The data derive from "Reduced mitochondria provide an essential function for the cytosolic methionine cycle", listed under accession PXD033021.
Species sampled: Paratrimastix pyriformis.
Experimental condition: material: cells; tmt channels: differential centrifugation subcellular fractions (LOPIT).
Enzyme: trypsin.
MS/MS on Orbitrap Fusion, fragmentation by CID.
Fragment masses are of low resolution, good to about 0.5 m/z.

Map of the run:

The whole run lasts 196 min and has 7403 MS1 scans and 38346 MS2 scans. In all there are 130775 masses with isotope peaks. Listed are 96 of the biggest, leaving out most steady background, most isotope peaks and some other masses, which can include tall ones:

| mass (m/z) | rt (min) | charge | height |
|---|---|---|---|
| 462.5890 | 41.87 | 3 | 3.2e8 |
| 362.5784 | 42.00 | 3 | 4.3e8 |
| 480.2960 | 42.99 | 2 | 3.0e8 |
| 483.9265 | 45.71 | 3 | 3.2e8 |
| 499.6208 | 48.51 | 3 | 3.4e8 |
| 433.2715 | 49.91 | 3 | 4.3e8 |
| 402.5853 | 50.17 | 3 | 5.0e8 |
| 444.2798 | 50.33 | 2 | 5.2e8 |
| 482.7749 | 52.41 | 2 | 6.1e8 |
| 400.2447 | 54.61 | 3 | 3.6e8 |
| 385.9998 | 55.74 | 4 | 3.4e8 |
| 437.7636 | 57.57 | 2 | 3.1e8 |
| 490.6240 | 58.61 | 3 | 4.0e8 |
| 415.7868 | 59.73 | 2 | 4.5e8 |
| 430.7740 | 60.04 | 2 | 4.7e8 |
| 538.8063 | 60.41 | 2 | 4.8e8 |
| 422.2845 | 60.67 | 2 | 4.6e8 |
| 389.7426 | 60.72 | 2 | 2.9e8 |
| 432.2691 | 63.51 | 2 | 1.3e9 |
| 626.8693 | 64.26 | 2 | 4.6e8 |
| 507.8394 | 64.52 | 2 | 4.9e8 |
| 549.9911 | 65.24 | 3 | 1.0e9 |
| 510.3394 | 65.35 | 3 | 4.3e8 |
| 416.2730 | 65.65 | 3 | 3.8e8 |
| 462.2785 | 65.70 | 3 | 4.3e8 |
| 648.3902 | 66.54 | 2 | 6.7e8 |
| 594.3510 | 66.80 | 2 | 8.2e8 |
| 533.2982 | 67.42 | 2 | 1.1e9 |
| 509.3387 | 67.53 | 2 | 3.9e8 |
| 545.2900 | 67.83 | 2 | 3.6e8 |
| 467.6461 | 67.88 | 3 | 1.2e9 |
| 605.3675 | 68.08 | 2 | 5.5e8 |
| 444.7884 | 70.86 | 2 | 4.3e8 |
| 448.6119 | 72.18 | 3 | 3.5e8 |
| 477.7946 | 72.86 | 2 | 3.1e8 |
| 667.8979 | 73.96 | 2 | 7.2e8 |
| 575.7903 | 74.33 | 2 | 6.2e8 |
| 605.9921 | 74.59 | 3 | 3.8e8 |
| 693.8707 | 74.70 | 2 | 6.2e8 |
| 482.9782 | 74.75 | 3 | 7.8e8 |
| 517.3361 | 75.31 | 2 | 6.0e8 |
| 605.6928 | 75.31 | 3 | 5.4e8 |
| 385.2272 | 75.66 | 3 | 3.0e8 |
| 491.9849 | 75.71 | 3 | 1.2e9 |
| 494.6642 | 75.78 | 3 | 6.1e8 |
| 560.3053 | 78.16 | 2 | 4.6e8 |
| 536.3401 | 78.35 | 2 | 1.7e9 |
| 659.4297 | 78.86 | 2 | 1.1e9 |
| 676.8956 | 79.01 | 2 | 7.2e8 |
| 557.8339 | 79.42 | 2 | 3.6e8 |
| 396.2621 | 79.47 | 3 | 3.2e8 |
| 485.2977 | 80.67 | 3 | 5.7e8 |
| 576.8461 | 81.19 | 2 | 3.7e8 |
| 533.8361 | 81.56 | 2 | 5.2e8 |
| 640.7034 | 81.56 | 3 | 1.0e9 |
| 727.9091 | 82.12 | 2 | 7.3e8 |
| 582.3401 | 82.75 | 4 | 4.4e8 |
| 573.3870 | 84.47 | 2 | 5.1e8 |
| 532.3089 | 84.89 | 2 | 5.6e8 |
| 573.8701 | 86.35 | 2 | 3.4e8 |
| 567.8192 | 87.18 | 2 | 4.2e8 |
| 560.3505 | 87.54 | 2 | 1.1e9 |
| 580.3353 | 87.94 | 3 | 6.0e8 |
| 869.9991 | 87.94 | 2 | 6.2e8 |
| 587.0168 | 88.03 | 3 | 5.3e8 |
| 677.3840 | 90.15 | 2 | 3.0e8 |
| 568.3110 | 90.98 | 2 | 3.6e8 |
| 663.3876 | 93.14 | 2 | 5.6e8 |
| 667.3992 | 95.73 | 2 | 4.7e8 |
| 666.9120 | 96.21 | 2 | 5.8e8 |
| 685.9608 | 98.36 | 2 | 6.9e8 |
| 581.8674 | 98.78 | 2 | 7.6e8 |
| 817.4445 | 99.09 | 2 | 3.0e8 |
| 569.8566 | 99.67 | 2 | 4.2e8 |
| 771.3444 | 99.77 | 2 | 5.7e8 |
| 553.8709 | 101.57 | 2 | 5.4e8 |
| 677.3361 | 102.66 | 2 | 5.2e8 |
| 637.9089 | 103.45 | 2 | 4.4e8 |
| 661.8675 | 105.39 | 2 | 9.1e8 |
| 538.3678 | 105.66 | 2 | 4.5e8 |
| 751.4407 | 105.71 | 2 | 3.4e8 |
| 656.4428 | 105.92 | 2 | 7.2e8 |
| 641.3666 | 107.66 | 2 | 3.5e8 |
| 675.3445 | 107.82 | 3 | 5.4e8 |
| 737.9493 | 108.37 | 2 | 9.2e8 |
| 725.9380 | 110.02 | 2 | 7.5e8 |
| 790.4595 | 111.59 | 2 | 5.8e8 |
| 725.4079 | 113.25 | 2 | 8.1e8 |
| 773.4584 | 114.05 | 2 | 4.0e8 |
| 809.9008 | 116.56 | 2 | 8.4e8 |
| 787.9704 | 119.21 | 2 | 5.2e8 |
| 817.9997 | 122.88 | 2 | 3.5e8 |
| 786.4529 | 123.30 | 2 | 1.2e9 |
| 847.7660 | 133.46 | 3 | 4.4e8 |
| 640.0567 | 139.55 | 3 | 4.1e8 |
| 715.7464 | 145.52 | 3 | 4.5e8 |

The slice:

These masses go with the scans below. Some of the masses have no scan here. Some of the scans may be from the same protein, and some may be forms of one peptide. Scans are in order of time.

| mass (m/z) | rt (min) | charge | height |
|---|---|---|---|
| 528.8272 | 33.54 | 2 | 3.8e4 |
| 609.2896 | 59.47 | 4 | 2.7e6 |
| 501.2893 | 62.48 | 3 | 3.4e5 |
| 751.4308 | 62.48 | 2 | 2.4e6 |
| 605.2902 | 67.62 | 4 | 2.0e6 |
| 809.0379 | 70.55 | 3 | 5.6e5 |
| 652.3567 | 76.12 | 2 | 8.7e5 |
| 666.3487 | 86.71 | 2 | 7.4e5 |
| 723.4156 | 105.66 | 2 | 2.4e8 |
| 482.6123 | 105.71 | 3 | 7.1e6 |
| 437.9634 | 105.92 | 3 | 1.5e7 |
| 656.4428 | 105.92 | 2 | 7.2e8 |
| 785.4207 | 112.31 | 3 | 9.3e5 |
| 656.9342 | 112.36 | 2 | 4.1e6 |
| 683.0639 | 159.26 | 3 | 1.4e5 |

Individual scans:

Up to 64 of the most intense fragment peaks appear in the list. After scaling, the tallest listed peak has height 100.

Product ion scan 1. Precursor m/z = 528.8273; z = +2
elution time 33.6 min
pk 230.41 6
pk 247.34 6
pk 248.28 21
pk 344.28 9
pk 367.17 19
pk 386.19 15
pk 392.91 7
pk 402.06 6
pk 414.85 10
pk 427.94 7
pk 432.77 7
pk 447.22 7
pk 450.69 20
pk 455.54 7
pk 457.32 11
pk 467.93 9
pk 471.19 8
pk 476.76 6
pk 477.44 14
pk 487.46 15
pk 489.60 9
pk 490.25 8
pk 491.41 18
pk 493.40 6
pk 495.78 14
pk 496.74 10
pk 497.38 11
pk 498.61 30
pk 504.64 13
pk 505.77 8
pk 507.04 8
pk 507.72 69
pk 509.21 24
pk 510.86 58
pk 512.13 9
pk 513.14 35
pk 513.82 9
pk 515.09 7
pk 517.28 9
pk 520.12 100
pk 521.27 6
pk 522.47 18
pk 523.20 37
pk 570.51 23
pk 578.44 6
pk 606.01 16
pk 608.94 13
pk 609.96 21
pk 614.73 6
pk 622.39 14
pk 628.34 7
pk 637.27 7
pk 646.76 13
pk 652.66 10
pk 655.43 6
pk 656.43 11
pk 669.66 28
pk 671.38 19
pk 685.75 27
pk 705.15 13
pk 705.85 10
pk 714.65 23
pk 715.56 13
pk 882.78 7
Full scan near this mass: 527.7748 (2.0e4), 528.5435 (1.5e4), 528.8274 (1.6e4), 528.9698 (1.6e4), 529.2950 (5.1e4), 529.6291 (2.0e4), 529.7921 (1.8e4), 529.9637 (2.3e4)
ID: [TMT6plex]-RALTNPR - tentative
Protein: Ubiquitin protein ligase (PAPYR_2653, A0ABQ8UQQ8), if the peptide is right
Fragment annotation: {"y3 or b1": 386.19, "b2": 457.32, "parent-H2O++": 520.12, "b3": 570.51, "y6 or b4": 671.38}

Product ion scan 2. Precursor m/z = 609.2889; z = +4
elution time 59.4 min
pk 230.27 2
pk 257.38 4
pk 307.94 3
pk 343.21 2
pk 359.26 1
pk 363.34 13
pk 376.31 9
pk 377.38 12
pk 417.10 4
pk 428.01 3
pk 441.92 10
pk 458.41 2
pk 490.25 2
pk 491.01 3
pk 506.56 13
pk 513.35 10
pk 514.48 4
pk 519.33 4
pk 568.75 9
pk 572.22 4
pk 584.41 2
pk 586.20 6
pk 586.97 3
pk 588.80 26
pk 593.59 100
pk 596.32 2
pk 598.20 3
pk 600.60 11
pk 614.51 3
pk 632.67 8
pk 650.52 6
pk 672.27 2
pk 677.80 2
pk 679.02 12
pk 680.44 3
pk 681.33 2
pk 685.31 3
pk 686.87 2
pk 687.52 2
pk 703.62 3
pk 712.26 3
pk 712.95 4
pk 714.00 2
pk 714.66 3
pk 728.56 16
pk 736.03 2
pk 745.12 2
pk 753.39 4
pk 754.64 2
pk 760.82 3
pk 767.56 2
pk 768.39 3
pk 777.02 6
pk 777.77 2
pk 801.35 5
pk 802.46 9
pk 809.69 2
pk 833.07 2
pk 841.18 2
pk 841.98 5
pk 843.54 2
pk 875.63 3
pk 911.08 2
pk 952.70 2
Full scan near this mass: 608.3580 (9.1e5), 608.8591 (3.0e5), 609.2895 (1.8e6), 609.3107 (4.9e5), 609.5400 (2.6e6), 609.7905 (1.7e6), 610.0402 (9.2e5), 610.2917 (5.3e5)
ID: [TMT6plex]-EC[Carbamidomethyl]PHEEC[Carbamidomethyl]GAGVFM[Oxidation]ATHK[TMT6plex] - firm
Protein: 40S ribosomal protein S27a (PAPYR_4558, A0ABQ8UM12)
Fragment annotation: {"y1": 376.31, "b4++": 377.38, "b5++": 441.92, "b6++": 506.56, "y2": 513.35, "y2 iso1": 514.48, "b2": 519.33, "y8++": 568.75, "y3": 614.51, "b9++": 650.52, "b10++": 679.02, "y4": 685.31, "b11++": 728.56, "b4": 753.39, "y12++": 777.02, "b13++": 875.63, "b14++": 911.08}

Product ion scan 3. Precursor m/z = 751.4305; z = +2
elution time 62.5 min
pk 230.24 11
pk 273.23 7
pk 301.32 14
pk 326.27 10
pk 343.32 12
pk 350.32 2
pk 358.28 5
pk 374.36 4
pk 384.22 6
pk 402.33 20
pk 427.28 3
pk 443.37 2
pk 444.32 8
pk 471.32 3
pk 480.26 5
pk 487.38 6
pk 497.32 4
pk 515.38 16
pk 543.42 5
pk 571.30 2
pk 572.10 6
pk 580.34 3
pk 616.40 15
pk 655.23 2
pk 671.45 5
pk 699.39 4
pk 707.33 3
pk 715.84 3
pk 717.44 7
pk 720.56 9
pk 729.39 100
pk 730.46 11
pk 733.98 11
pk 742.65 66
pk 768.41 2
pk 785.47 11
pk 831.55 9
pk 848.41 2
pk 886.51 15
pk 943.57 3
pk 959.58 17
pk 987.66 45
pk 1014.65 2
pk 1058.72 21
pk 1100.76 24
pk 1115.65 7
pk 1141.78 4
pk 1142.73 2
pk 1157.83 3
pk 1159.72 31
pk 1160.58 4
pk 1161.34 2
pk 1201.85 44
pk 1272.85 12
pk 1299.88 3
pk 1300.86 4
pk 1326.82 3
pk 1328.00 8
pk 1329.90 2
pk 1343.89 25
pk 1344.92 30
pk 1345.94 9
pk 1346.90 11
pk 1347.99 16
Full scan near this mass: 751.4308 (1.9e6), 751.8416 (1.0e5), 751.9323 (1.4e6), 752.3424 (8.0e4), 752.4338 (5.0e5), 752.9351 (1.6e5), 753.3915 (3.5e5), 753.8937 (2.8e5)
ID: [TMT6plex]-ATITTNQVTPAR - firm
Protein: Ammonium transporter (PAPYR_4526, A0ABQ8UJU0)
Fragment annotation: {"a1": 273.23, "b1": 301.32, "y3-NH3": 326.27, "y3": 343.32, "a2": 374.36, "b2": 402.33, "y4-NH3": 427.28, "y4": 444.32, "a3": 487.38, "b3-H2O": 497.32, "b3": 515.38, "y5": 543.42, "b4": 616.40, "y6": 671.45, "b5-H2O": 699.39, "b5": 717.44, "parent-H2O++": 742.65, "y7-NH3": 768.41, "y7": 785.47, "b6": 831.55, "y8": 886.51, "b7": 959.58, "y9": 987.66, "b8": 1058.72, "y10": 1100.76, "b9-H2O": 1141.78, "b9": 1159.72, "b9 iso1": 1160.58, "y11": 1201.85, "a11": 1299.88}

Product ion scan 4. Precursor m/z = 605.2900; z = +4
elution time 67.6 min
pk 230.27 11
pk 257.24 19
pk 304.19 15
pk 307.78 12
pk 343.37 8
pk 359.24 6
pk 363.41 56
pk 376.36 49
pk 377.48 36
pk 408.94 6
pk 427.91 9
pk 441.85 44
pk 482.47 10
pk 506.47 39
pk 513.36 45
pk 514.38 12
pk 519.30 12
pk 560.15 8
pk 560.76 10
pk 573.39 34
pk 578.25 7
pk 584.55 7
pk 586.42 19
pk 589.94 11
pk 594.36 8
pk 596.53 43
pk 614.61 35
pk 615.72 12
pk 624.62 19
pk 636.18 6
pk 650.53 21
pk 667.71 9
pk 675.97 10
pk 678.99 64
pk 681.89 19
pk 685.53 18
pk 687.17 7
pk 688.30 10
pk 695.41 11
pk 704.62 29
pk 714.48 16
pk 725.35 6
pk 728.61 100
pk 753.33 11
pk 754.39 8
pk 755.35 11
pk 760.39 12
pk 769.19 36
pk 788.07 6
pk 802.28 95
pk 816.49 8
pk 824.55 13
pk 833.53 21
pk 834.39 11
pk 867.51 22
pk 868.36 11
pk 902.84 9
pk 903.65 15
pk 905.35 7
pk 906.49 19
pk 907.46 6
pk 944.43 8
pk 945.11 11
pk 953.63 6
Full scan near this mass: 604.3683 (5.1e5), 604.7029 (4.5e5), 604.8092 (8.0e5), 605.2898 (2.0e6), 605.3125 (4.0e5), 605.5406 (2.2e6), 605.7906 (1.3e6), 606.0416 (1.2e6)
Compared with scan 2, the neutral mass is about 16.00 Da lighter. Shared peaks include that scan's b6++, b9++, b10++, b11++, y1, y2, y3 and y4. Shifted by that mass, divided by the ion's charge: scan 2's b13++ to 867.51, b14++ to 902.84, y8++ to 560.76, y12++ to 769.19.
ID: [TMT6plex]-EC[Carbamidomethyl]PHEEC[Carbamidomethyl]GAGVFMATHK[TMT6plex] - firm
Protein: 40S ribosomal protein S27a (PAPYR_4558, A0ABQ8UM12)
Fragment annotation: {"y2++": 257.24, "y3++": 307.78, "y4++": 343.37, "b1": 359.24, "y1": 376.36, "y5++": 408.94, "b5++": 441.85, "y6++": 482.47, "b6++": 506.47, "y2": 513.36, "y2 iso1": 514.38, "b2": 519.30, "y8++": 560.76, "b7++": 586.42, "y3": 614.61, "y3 iso1": 615.72, "y10++": 624.62, "b9++": 650.53, "b10++": 678.99, "y4": 685.53, "y11++": 704.62, "a4": 725.35, "b11++": 728.61, "b4": 753.33, "y12++": 769.19, "b12++": 802.28, "y5": 816.49, "y13++": 833.53, "b13++": 867.51, "b14++": 902.84, "b15-H2O++": 944.43, "b15++": 953.63}

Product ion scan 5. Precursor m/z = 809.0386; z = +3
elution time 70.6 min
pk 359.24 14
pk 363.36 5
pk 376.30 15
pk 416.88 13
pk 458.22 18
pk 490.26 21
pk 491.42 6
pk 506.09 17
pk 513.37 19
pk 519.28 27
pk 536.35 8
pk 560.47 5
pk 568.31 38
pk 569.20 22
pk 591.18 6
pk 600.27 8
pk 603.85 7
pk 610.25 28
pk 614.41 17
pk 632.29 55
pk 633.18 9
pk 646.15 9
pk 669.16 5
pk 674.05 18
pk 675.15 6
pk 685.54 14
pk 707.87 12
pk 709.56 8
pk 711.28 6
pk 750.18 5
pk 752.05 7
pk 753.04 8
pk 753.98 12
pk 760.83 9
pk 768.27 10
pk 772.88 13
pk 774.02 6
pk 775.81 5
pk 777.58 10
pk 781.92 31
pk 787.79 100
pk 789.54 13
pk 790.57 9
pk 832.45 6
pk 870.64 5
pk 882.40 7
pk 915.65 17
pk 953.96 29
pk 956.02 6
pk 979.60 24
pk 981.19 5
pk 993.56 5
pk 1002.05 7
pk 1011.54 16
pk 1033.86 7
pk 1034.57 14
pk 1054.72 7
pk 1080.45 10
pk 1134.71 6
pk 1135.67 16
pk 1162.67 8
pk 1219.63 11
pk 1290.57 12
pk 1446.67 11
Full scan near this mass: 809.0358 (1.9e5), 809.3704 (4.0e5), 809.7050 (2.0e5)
Compared with scan 2, this peptide measures about 9.03 Da lighter. Shared peaks include scan 2's b2, y1, y2, y3, y4 and y8++. Shifted by that mass, divided by the ion's charge: scan 2's b9++ to 646.15.
ID: [TMT6plex]-EC[Carbamidomethyl]PHEEC[Trioxidation]GAGVFM[Oxidation]ATHK[TMT6plex] - good
Protein: 40S ribosomal protein S27a (PAPYR_4558, A0ABQ8UM12)
Fragment annotation: {"b1": 359.24, "y1": 376.30, "y5++": 416.88, "y6++": 490.26, "y2": 513.37, "b2": 519.28, "y8++": 568.31, "y9++": 603.85, "b8++": 610.25, "y3": 614.41, "y10++": 632.29, "b9++": 646.15, "y4": 685.54, "y11++": 707.87, "y5": 832.45, "b5": 882.40, "y15++": 953.96, "y6": 979.60, "b6-H2O": 993.56, "b6": 1011.54, "y16++": 1033.86, "y8": 1135.67, "b8": 1219.63, "b9": 1290.57, "b11": 1446.67}

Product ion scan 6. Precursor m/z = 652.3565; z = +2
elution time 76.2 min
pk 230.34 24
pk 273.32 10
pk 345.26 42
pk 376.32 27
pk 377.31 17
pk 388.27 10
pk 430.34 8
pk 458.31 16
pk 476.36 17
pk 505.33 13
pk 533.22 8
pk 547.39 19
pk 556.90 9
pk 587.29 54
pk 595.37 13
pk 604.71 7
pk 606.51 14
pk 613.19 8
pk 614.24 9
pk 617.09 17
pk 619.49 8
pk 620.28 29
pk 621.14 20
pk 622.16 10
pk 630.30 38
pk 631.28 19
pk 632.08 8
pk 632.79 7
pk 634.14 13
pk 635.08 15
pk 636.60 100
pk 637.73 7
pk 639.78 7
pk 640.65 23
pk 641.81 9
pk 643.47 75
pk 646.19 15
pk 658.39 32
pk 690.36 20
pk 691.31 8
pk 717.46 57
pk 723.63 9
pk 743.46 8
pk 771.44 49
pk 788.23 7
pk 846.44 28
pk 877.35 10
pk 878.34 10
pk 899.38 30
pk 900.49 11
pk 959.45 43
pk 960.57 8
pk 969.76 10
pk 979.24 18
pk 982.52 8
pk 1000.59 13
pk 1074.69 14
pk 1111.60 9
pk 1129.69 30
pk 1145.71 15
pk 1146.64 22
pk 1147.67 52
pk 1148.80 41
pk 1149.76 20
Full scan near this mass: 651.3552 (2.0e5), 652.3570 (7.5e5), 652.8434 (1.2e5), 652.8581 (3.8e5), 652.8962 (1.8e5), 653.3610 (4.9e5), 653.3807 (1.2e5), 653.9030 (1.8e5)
ID: [TMT6plex]-DLEALQTER - firm
Protein: Protein kinase domain-containing protein (PAPYR_1311, A0ABQ8USM6)
Fragment annotation: {"b1": 345.26, "y3-NH3": 388.27, "a2": 430.34, "b2": 458.31, "y4": 533.22, "b3": 587.29, "parent-H2O++": 643.47, "y5": 646.19, "b4": 658.39, "y6": 717.46, "a5": 743.46, "b5": 771.44, "y7": 846.44, "b6": 899.38, "b6 iso1": 900.49, "y8": 959.45, "y8 iso1": 960.57, "b7-H2O": 982.52, "b7": 1000.59, "b8-H2O": 1111.60, "b8": 1129.69}

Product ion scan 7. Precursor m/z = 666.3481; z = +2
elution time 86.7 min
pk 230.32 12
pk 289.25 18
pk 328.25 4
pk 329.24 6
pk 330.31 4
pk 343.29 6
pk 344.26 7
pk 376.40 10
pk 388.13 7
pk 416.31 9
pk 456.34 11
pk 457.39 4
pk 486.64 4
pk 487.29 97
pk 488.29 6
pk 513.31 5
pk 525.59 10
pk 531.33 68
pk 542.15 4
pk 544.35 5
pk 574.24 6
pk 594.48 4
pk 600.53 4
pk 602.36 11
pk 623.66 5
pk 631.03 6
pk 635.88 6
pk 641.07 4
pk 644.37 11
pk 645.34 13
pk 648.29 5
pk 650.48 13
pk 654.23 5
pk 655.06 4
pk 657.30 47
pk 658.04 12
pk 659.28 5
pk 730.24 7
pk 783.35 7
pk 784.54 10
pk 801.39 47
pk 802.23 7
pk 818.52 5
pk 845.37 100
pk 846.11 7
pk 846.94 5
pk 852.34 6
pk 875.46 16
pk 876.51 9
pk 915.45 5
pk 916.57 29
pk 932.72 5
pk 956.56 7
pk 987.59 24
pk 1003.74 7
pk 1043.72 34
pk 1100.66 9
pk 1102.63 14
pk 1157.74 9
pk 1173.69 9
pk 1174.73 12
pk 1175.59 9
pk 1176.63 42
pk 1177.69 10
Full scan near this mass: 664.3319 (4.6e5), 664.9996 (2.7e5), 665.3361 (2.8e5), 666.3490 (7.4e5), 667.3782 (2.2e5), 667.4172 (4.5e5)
ID: [TMT6plex]-WDQADAALGR - firm
Protein: Ubiquitin protein ligase (PAPYR_2653, A0ABQ8UQQ8)
Fragment annotation: {"y4 or b1": 416.31, "y5": 487.29, "y5 iso1": 488.29, "b2-H2O": 513.31, "b2": 531.33, "y6": 602.36, "parent-H2O++": 657.30, "b4": 730.24, "y8-H2O": 783.35, "y8-NH3": 784.54, "y8": 801.39, "y8 iso1": 802.23, "b5": 845.37, "y9 or b6": 916.57, "b7": 987.59, "b8": 1100.66, "b9": 1157.74}

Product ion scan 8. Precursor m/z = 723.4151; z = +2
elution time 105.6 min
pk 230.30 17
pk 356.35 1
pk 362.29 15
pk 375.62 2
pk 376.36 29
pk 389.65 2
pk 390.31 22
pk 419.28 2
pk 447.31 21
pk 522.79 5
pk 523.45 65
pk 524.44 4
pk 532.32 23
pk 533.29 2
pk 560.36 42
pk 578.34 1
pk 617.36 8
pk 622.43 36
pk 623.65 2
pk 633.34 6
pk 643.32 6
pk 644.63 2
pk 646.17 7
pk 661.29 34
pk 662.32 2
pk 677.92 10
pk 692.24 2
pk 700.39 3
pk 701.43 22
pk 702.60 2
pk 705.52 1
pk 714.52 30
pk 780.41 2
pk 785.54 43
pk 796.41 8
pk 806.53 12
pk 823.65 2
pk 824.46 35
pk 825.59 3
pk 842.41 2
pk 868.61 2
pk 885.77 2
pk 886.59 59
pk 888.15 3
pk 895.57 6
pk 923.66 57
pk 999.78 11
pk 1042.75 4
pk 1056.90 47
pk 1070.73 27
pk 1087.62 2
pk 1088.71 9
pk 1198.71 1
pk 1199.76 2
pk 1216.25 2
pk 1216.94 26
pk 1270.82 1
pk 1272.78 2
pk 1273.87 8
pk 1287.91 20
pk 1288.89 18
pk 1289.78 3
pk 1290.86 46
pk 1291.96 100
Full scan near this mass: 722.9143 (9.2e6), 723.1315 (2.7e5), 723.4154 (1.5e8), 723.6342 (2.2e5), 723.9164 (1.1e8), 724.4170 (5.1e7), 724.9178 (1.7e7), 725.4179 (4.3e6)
ID: [TMT6plex]-C[Carbamidomethyl]GLTYVFK[TMT6plex] - firm
Protein: 40S ribosomal protein S27a (PAPYR_4558, A0ABQ8UM12)
Fragment annotation: {"a1": 362.29, "y1": 376.36, "b1": 390.31, "a2": 419.28, "b2": 447.31, "y2": 523.45, "y2 iso1": 524.44, "a3": 532.32, "b3": 560.36, "y3": 622.43, "a4": 633.34, "b4-H2O": 643.32, "b4": 661.29, "b4 iso1": 662.32, "parent-H2O++": 714.52, "y4": 785.54, "a5": 796.41, "b5-H2O": 806.53, "b5": 824.46, "b5 iso1": 825.59, "y5-H2O": 868.61, "y5": 886.59, "a6": 895.57, "b6": 923.66, "y6": 999.78, "y7": 1056.90, "b7": 1070.73}

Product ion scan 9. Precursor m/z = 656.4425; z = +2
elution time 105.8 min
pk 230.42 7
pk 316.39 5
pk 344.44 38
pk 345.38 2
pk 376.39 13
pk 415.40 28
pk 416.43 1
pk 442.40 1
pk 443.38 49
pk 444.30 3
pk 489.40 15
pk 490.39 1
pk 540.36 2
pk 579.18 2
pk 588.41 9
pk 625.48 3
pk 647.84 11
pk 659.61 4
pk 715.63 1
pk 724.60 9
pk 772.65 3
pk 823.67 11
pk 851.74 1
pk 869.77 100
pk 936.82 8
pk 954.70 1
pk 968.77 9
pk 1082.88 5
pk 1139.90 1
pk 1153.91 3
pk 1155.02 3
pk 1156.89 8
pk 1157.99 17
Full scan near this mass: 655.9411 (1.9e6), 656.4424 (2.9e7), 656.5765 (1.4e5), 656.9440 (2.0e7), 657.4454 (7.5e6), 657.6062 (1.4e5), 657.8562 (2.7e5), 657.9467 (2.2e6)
ID: [TMT6plex]-NVPLAVLK[TMT6plex] - firm
Protein: 40S ribosomal protein S27a (PAPYR_4558, A0ABQ8UM12)
Fragment annotation: {"a1": 316.39, "b1": 344.44, "y1": 376.39, "a2": 415.40, "b2": 443.38, "b2 iso1": 444.30, "y2": 489.40, "y2 iso1": 490.39, "b3": 540.36, "y3": 588.41, "a4": 625.48, "parent-H2O++": 647.84, "y4": 659.61, "b5": 724.60, "y5": 772.65, "b6": 823.67, "y6-H2O": 851.74, "y6": 869.77, "b7": 936.82, "y7": 968.77}

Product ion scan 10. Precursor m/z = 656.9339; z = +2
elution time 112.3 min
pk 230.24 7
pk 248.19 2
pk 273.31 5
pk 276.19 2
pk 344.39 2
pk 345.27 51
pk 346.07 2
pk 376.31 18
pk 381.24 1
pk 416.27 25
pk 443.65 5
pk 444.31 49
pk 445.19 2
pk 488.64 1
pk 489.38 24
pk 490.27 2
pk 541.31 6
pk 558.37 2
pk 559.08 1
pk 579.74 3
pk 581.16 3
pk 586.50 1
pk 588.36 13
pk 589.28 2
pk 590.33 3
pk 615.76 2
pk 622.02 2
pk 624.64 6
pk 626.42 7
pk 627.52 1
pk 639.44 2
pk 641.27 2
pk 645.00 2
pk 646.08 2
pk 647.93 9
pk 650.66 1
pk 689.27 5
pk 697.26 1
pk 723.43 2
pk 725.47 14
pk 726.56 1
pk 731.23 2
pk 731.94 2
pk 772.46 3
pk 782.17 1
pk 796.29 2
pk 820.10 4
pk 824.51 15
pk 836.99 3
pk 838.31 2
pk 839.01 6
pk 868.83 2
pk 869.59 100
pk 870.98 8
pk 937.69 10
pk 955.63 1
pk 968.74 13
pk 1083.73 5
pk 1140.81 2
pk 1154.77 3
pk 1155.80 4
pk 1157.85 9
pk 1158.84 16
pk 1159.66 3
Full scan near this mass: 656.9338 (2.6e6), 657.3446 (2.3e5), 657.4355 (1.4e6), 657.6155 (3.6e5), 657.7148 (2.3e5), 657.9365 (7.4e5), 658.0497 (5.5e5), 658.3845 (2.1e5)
Relative to scan 9, this peptide measures about 0.98 Da heavier. The peaks in common include that scan's y1, y2, y3, y5, y6 and y7.
ID: [TMT6plex]-N[Deamidated]VPLAVLK[TMT6plex] - firm
Protein: 40S ribosomal protein S27a (PAPYR_4558, A0ABQ8UM12)
Fragment annotation: {"b1": 345.27, "y1": 376.31, "a2": 416.27, "b2": 444.31, "b2 iso1": 445.19, "y2": 489.38, "y2 iso1": 490.27, "b3": 541.31, "y3": 588.36, "y3 iso1": 589.28, "a4": 626.42, "parent-H2O++": 647.93, "b5": 725.47, "b5 iso1": 726.56, "y5": 772.46, "b6": 824.51, "y6": 869.59, "b7": 937.69, "y7": 968.74}

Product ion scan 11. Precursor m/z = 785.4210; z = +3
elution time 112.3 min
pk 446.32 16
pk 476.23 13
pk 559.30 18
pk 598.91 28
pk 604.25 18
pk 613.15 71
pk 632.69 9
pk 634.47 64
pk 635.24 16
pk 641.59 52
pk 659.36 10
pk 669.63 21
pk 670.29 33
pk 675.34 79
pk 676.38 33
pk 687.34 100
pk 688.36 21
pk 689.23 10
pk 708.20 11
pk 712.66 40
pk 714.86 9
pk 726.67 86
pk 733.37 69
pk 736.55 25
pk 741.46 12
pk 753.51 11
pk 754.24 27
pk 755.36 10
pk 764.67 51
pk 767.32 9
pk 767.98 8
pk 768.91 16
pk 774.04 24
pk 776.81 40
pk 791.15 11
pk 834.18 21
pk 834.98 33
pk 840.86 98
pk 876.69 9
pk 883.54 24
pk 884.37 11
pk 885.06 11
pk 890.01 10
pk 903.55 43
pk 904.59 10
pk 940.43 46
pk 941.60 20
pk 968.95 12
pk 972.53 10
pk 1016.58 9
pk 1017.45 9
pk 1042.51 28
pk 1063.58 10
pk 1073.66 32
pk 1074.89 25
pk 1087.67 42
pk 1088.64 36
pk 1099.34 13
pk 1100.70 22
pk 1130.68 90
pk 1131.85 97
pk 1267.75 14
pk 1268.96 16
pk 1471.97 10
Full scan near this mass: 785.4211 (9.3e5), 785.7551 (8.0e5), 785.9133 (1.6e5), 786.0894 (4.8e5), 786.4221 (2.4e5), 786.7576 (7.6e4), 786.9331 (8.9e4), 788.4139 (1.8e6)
ID: [TMT6plex]-SELQPVGFHGGLIDAQGFPR - firm
Protein: Ubiquitin protein ligase (PAPYR_2653, A0ABQ8UQQ8)
Fragment annotation: {"b2": 446.32, "y4": 476.23, "b3": 559.30, "y5": 604.25, "b9++": 613.15, "y12++": 634.47, "b10++": 641.59, "b11++": 670.29, "y6": 675.34, "y6 iso1": 676.38, "b4": 687.34, "b4 iso1": 688.36, "y13++": 708.20, "b12++": 726.67, "y14++": 736.55, "b13-H2O++": 774.04, "b14++": 840.86, "b6": 883.54, "b6 iso1": 884.37, "y8": 903.55, "y8 iso1": 904.59, "y9": 1016.58, "y10": 1073.66, "b8": 1087.67, "b8 iso1": 1088.64, "y11": 1130.68, "y12": 1267.75}

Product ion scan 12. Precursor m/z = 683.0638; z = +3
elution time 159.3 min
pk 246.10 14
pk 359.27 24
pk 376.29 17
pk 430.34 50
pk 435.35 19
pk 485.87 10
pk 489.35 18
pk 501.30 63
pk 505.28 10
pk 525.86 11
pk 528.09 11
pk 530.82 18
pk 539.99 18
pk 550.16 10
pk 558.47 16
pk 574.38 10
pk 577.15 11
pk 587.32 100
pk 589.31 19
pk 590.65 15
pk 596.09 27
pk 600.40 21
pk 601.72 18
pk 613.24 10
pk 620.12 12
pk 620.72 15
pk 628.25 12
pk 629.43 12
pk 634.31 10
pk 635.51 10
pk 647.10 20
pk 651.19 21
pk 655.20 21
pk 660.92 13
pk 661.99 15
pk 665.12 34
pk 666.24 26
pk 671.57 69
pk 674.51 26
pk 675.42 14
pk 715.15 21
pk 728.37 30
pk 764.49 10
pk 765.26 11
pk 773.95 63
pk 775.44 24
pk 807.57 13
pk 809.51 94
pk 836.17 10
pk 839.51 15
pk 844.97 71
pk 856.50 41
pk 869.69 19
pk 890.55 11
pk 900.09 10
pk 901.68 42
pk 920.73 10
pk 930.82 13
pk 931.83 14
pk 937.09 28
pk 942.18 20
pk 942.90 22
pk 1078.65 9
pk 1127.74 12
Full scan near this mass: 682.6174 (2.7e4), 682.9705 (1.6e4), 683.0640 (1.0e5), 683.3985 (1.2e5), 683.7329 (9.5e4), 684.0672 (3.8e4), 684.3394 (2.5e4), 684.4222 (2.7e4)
ID: [TMT6plex]-LVDYSLGTLQQVAALAR - firm
Protein: Ubiquitin protein ligase (PAPYR_2653, A0ABQ8UQQ8)
Fragment annotation: {"y2": 246.10, "y3": 359.27, "y4": 430.34, "y5": 501.30, "b8-H2O++": 530.82, "b8++": 539.99, "b9-H2O++": 587.32, "y6": 600.40, "y7": 728.37, "b12++": 773.95, "b5": 807.57, "b13++": 809.51, "y8-NH3": 839.51, "b14++": 844.97, "y8": 856.50, "b15++": 901.68, "b16++": 937.09, "b8": 1078.65, "y11": 1127.74}

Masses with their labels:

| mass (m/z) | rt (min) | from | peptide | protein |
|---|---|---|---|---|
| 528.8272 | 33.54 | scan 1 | [TMT6plex]-RALTNPR (uncertain) | Ubiquitin protein ligase (A0ABQ8UQQ8), if the peptide is right |
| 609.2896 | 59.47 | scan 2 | [TMT6plex]-EC[Carbamidomethyl]PHEEC[Carbamidomethyl]GAGVFM[Oxidation]ATHK[TMT6plex] | 40S ribosomal protein S27a (A0ABQ8UM12) |
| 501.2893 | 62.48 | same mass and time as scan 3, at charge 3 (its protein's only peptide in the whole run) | [TMT6plex]-ATITTNQVTPAR | Ammonium transporter (A0ABQ8UJU0) (rests on one peptide) |
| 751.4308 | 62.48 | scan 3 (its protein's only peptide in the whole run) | [TMT6plex]-ATITTNQVTPAR | Ammonium transporter (A0ABQ8UJU0) (rests on one peptide) |
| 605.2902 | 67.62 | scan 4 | [TMT6plex]-EC[Carbamidomethyl]PHEEC[Carbamidomethyl]GAGVFMATHK[TMT6plex] | 40S ribosomal protein S27a (A0ABQ8UM12) |
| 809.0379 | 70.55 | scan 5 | [TMT6plex]-EC[Carbamidomethyl]PHEEC[Trioxidation]GAGVFM[Oxidation]ATHK[TMT6plex] | 40S ribosomal protein S27a (A0ABQ8UM12) |
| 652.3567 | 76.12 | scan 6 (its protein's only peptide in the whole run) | [TMT6plex]-DLEALQTER | Protein kinase domain-containing protein (A0ABQ8USM6) (rests on one peptide) |
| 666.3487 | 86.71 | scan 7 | [TMT6plex]-WDQADAALGR | Ubiquitin protein ligase (A0ABQ8UQQ8) |
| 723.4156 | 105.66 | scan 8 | [TMT6plex]-C[Carbamidomethyl]GLTYVFK[TMT6plex] | 40S ribosomal protein S27a (A0ABQ8UM12) |
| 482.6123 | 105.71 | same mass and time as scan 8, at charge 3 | [TMT6plex]-C[Carbamidomethyl]GLTYVFK[TMT6plex] | 40S ribosomal protein S27a (A0ABQ8UM12) |
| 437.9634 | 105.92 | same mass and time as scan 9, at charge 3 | [TMT6plex]-NVPLAVLK[TMT6plex] | 40S ribosomal protein S27a (A0ABQ8UM12) |
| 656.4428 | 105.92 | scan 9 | [TMT6plex]-NVPLAVLK[TMT6plex] | 40S ribosomal protein S27a (A0ABQ8UM12) |
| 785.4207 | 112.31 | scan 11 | [TMT6plex]-SELQPVGFHGGLIDAQGFPR | Ubiquitin protein ligase (A0ABQ8UQQ8) |
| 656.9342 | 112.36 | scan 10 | [TMT6plex]-N[Deamidated]VPLAVLK[TMT6plex] | 40S ribosomal protein S27a (A0ABQ8UM12) |
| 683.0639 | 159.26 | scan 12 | [TMT6plex]-LVDYSLGTLQQVAALAR | Ubiquitin protein ligase (A0ABQ8UQQ8) |

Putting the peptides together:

- Scans 2, 4, 5, 8, 9 and 10: 3 peptides of 40S ribosomal protein S27a (PAPYR_4558, A0ABQ8UM12). These scans cover residues 41-48, 64-80 and 88-95 of its 102 residues.
- Scans 7, 11 and 12: 3 peptides of Ubiquitin protein ligase (PAPYR_2653, A0ABQ8UQQ8). These scans cover residues 37-56, 516-525 and 7725-7741 of its 8791 residues. Scan 1 may belong here too.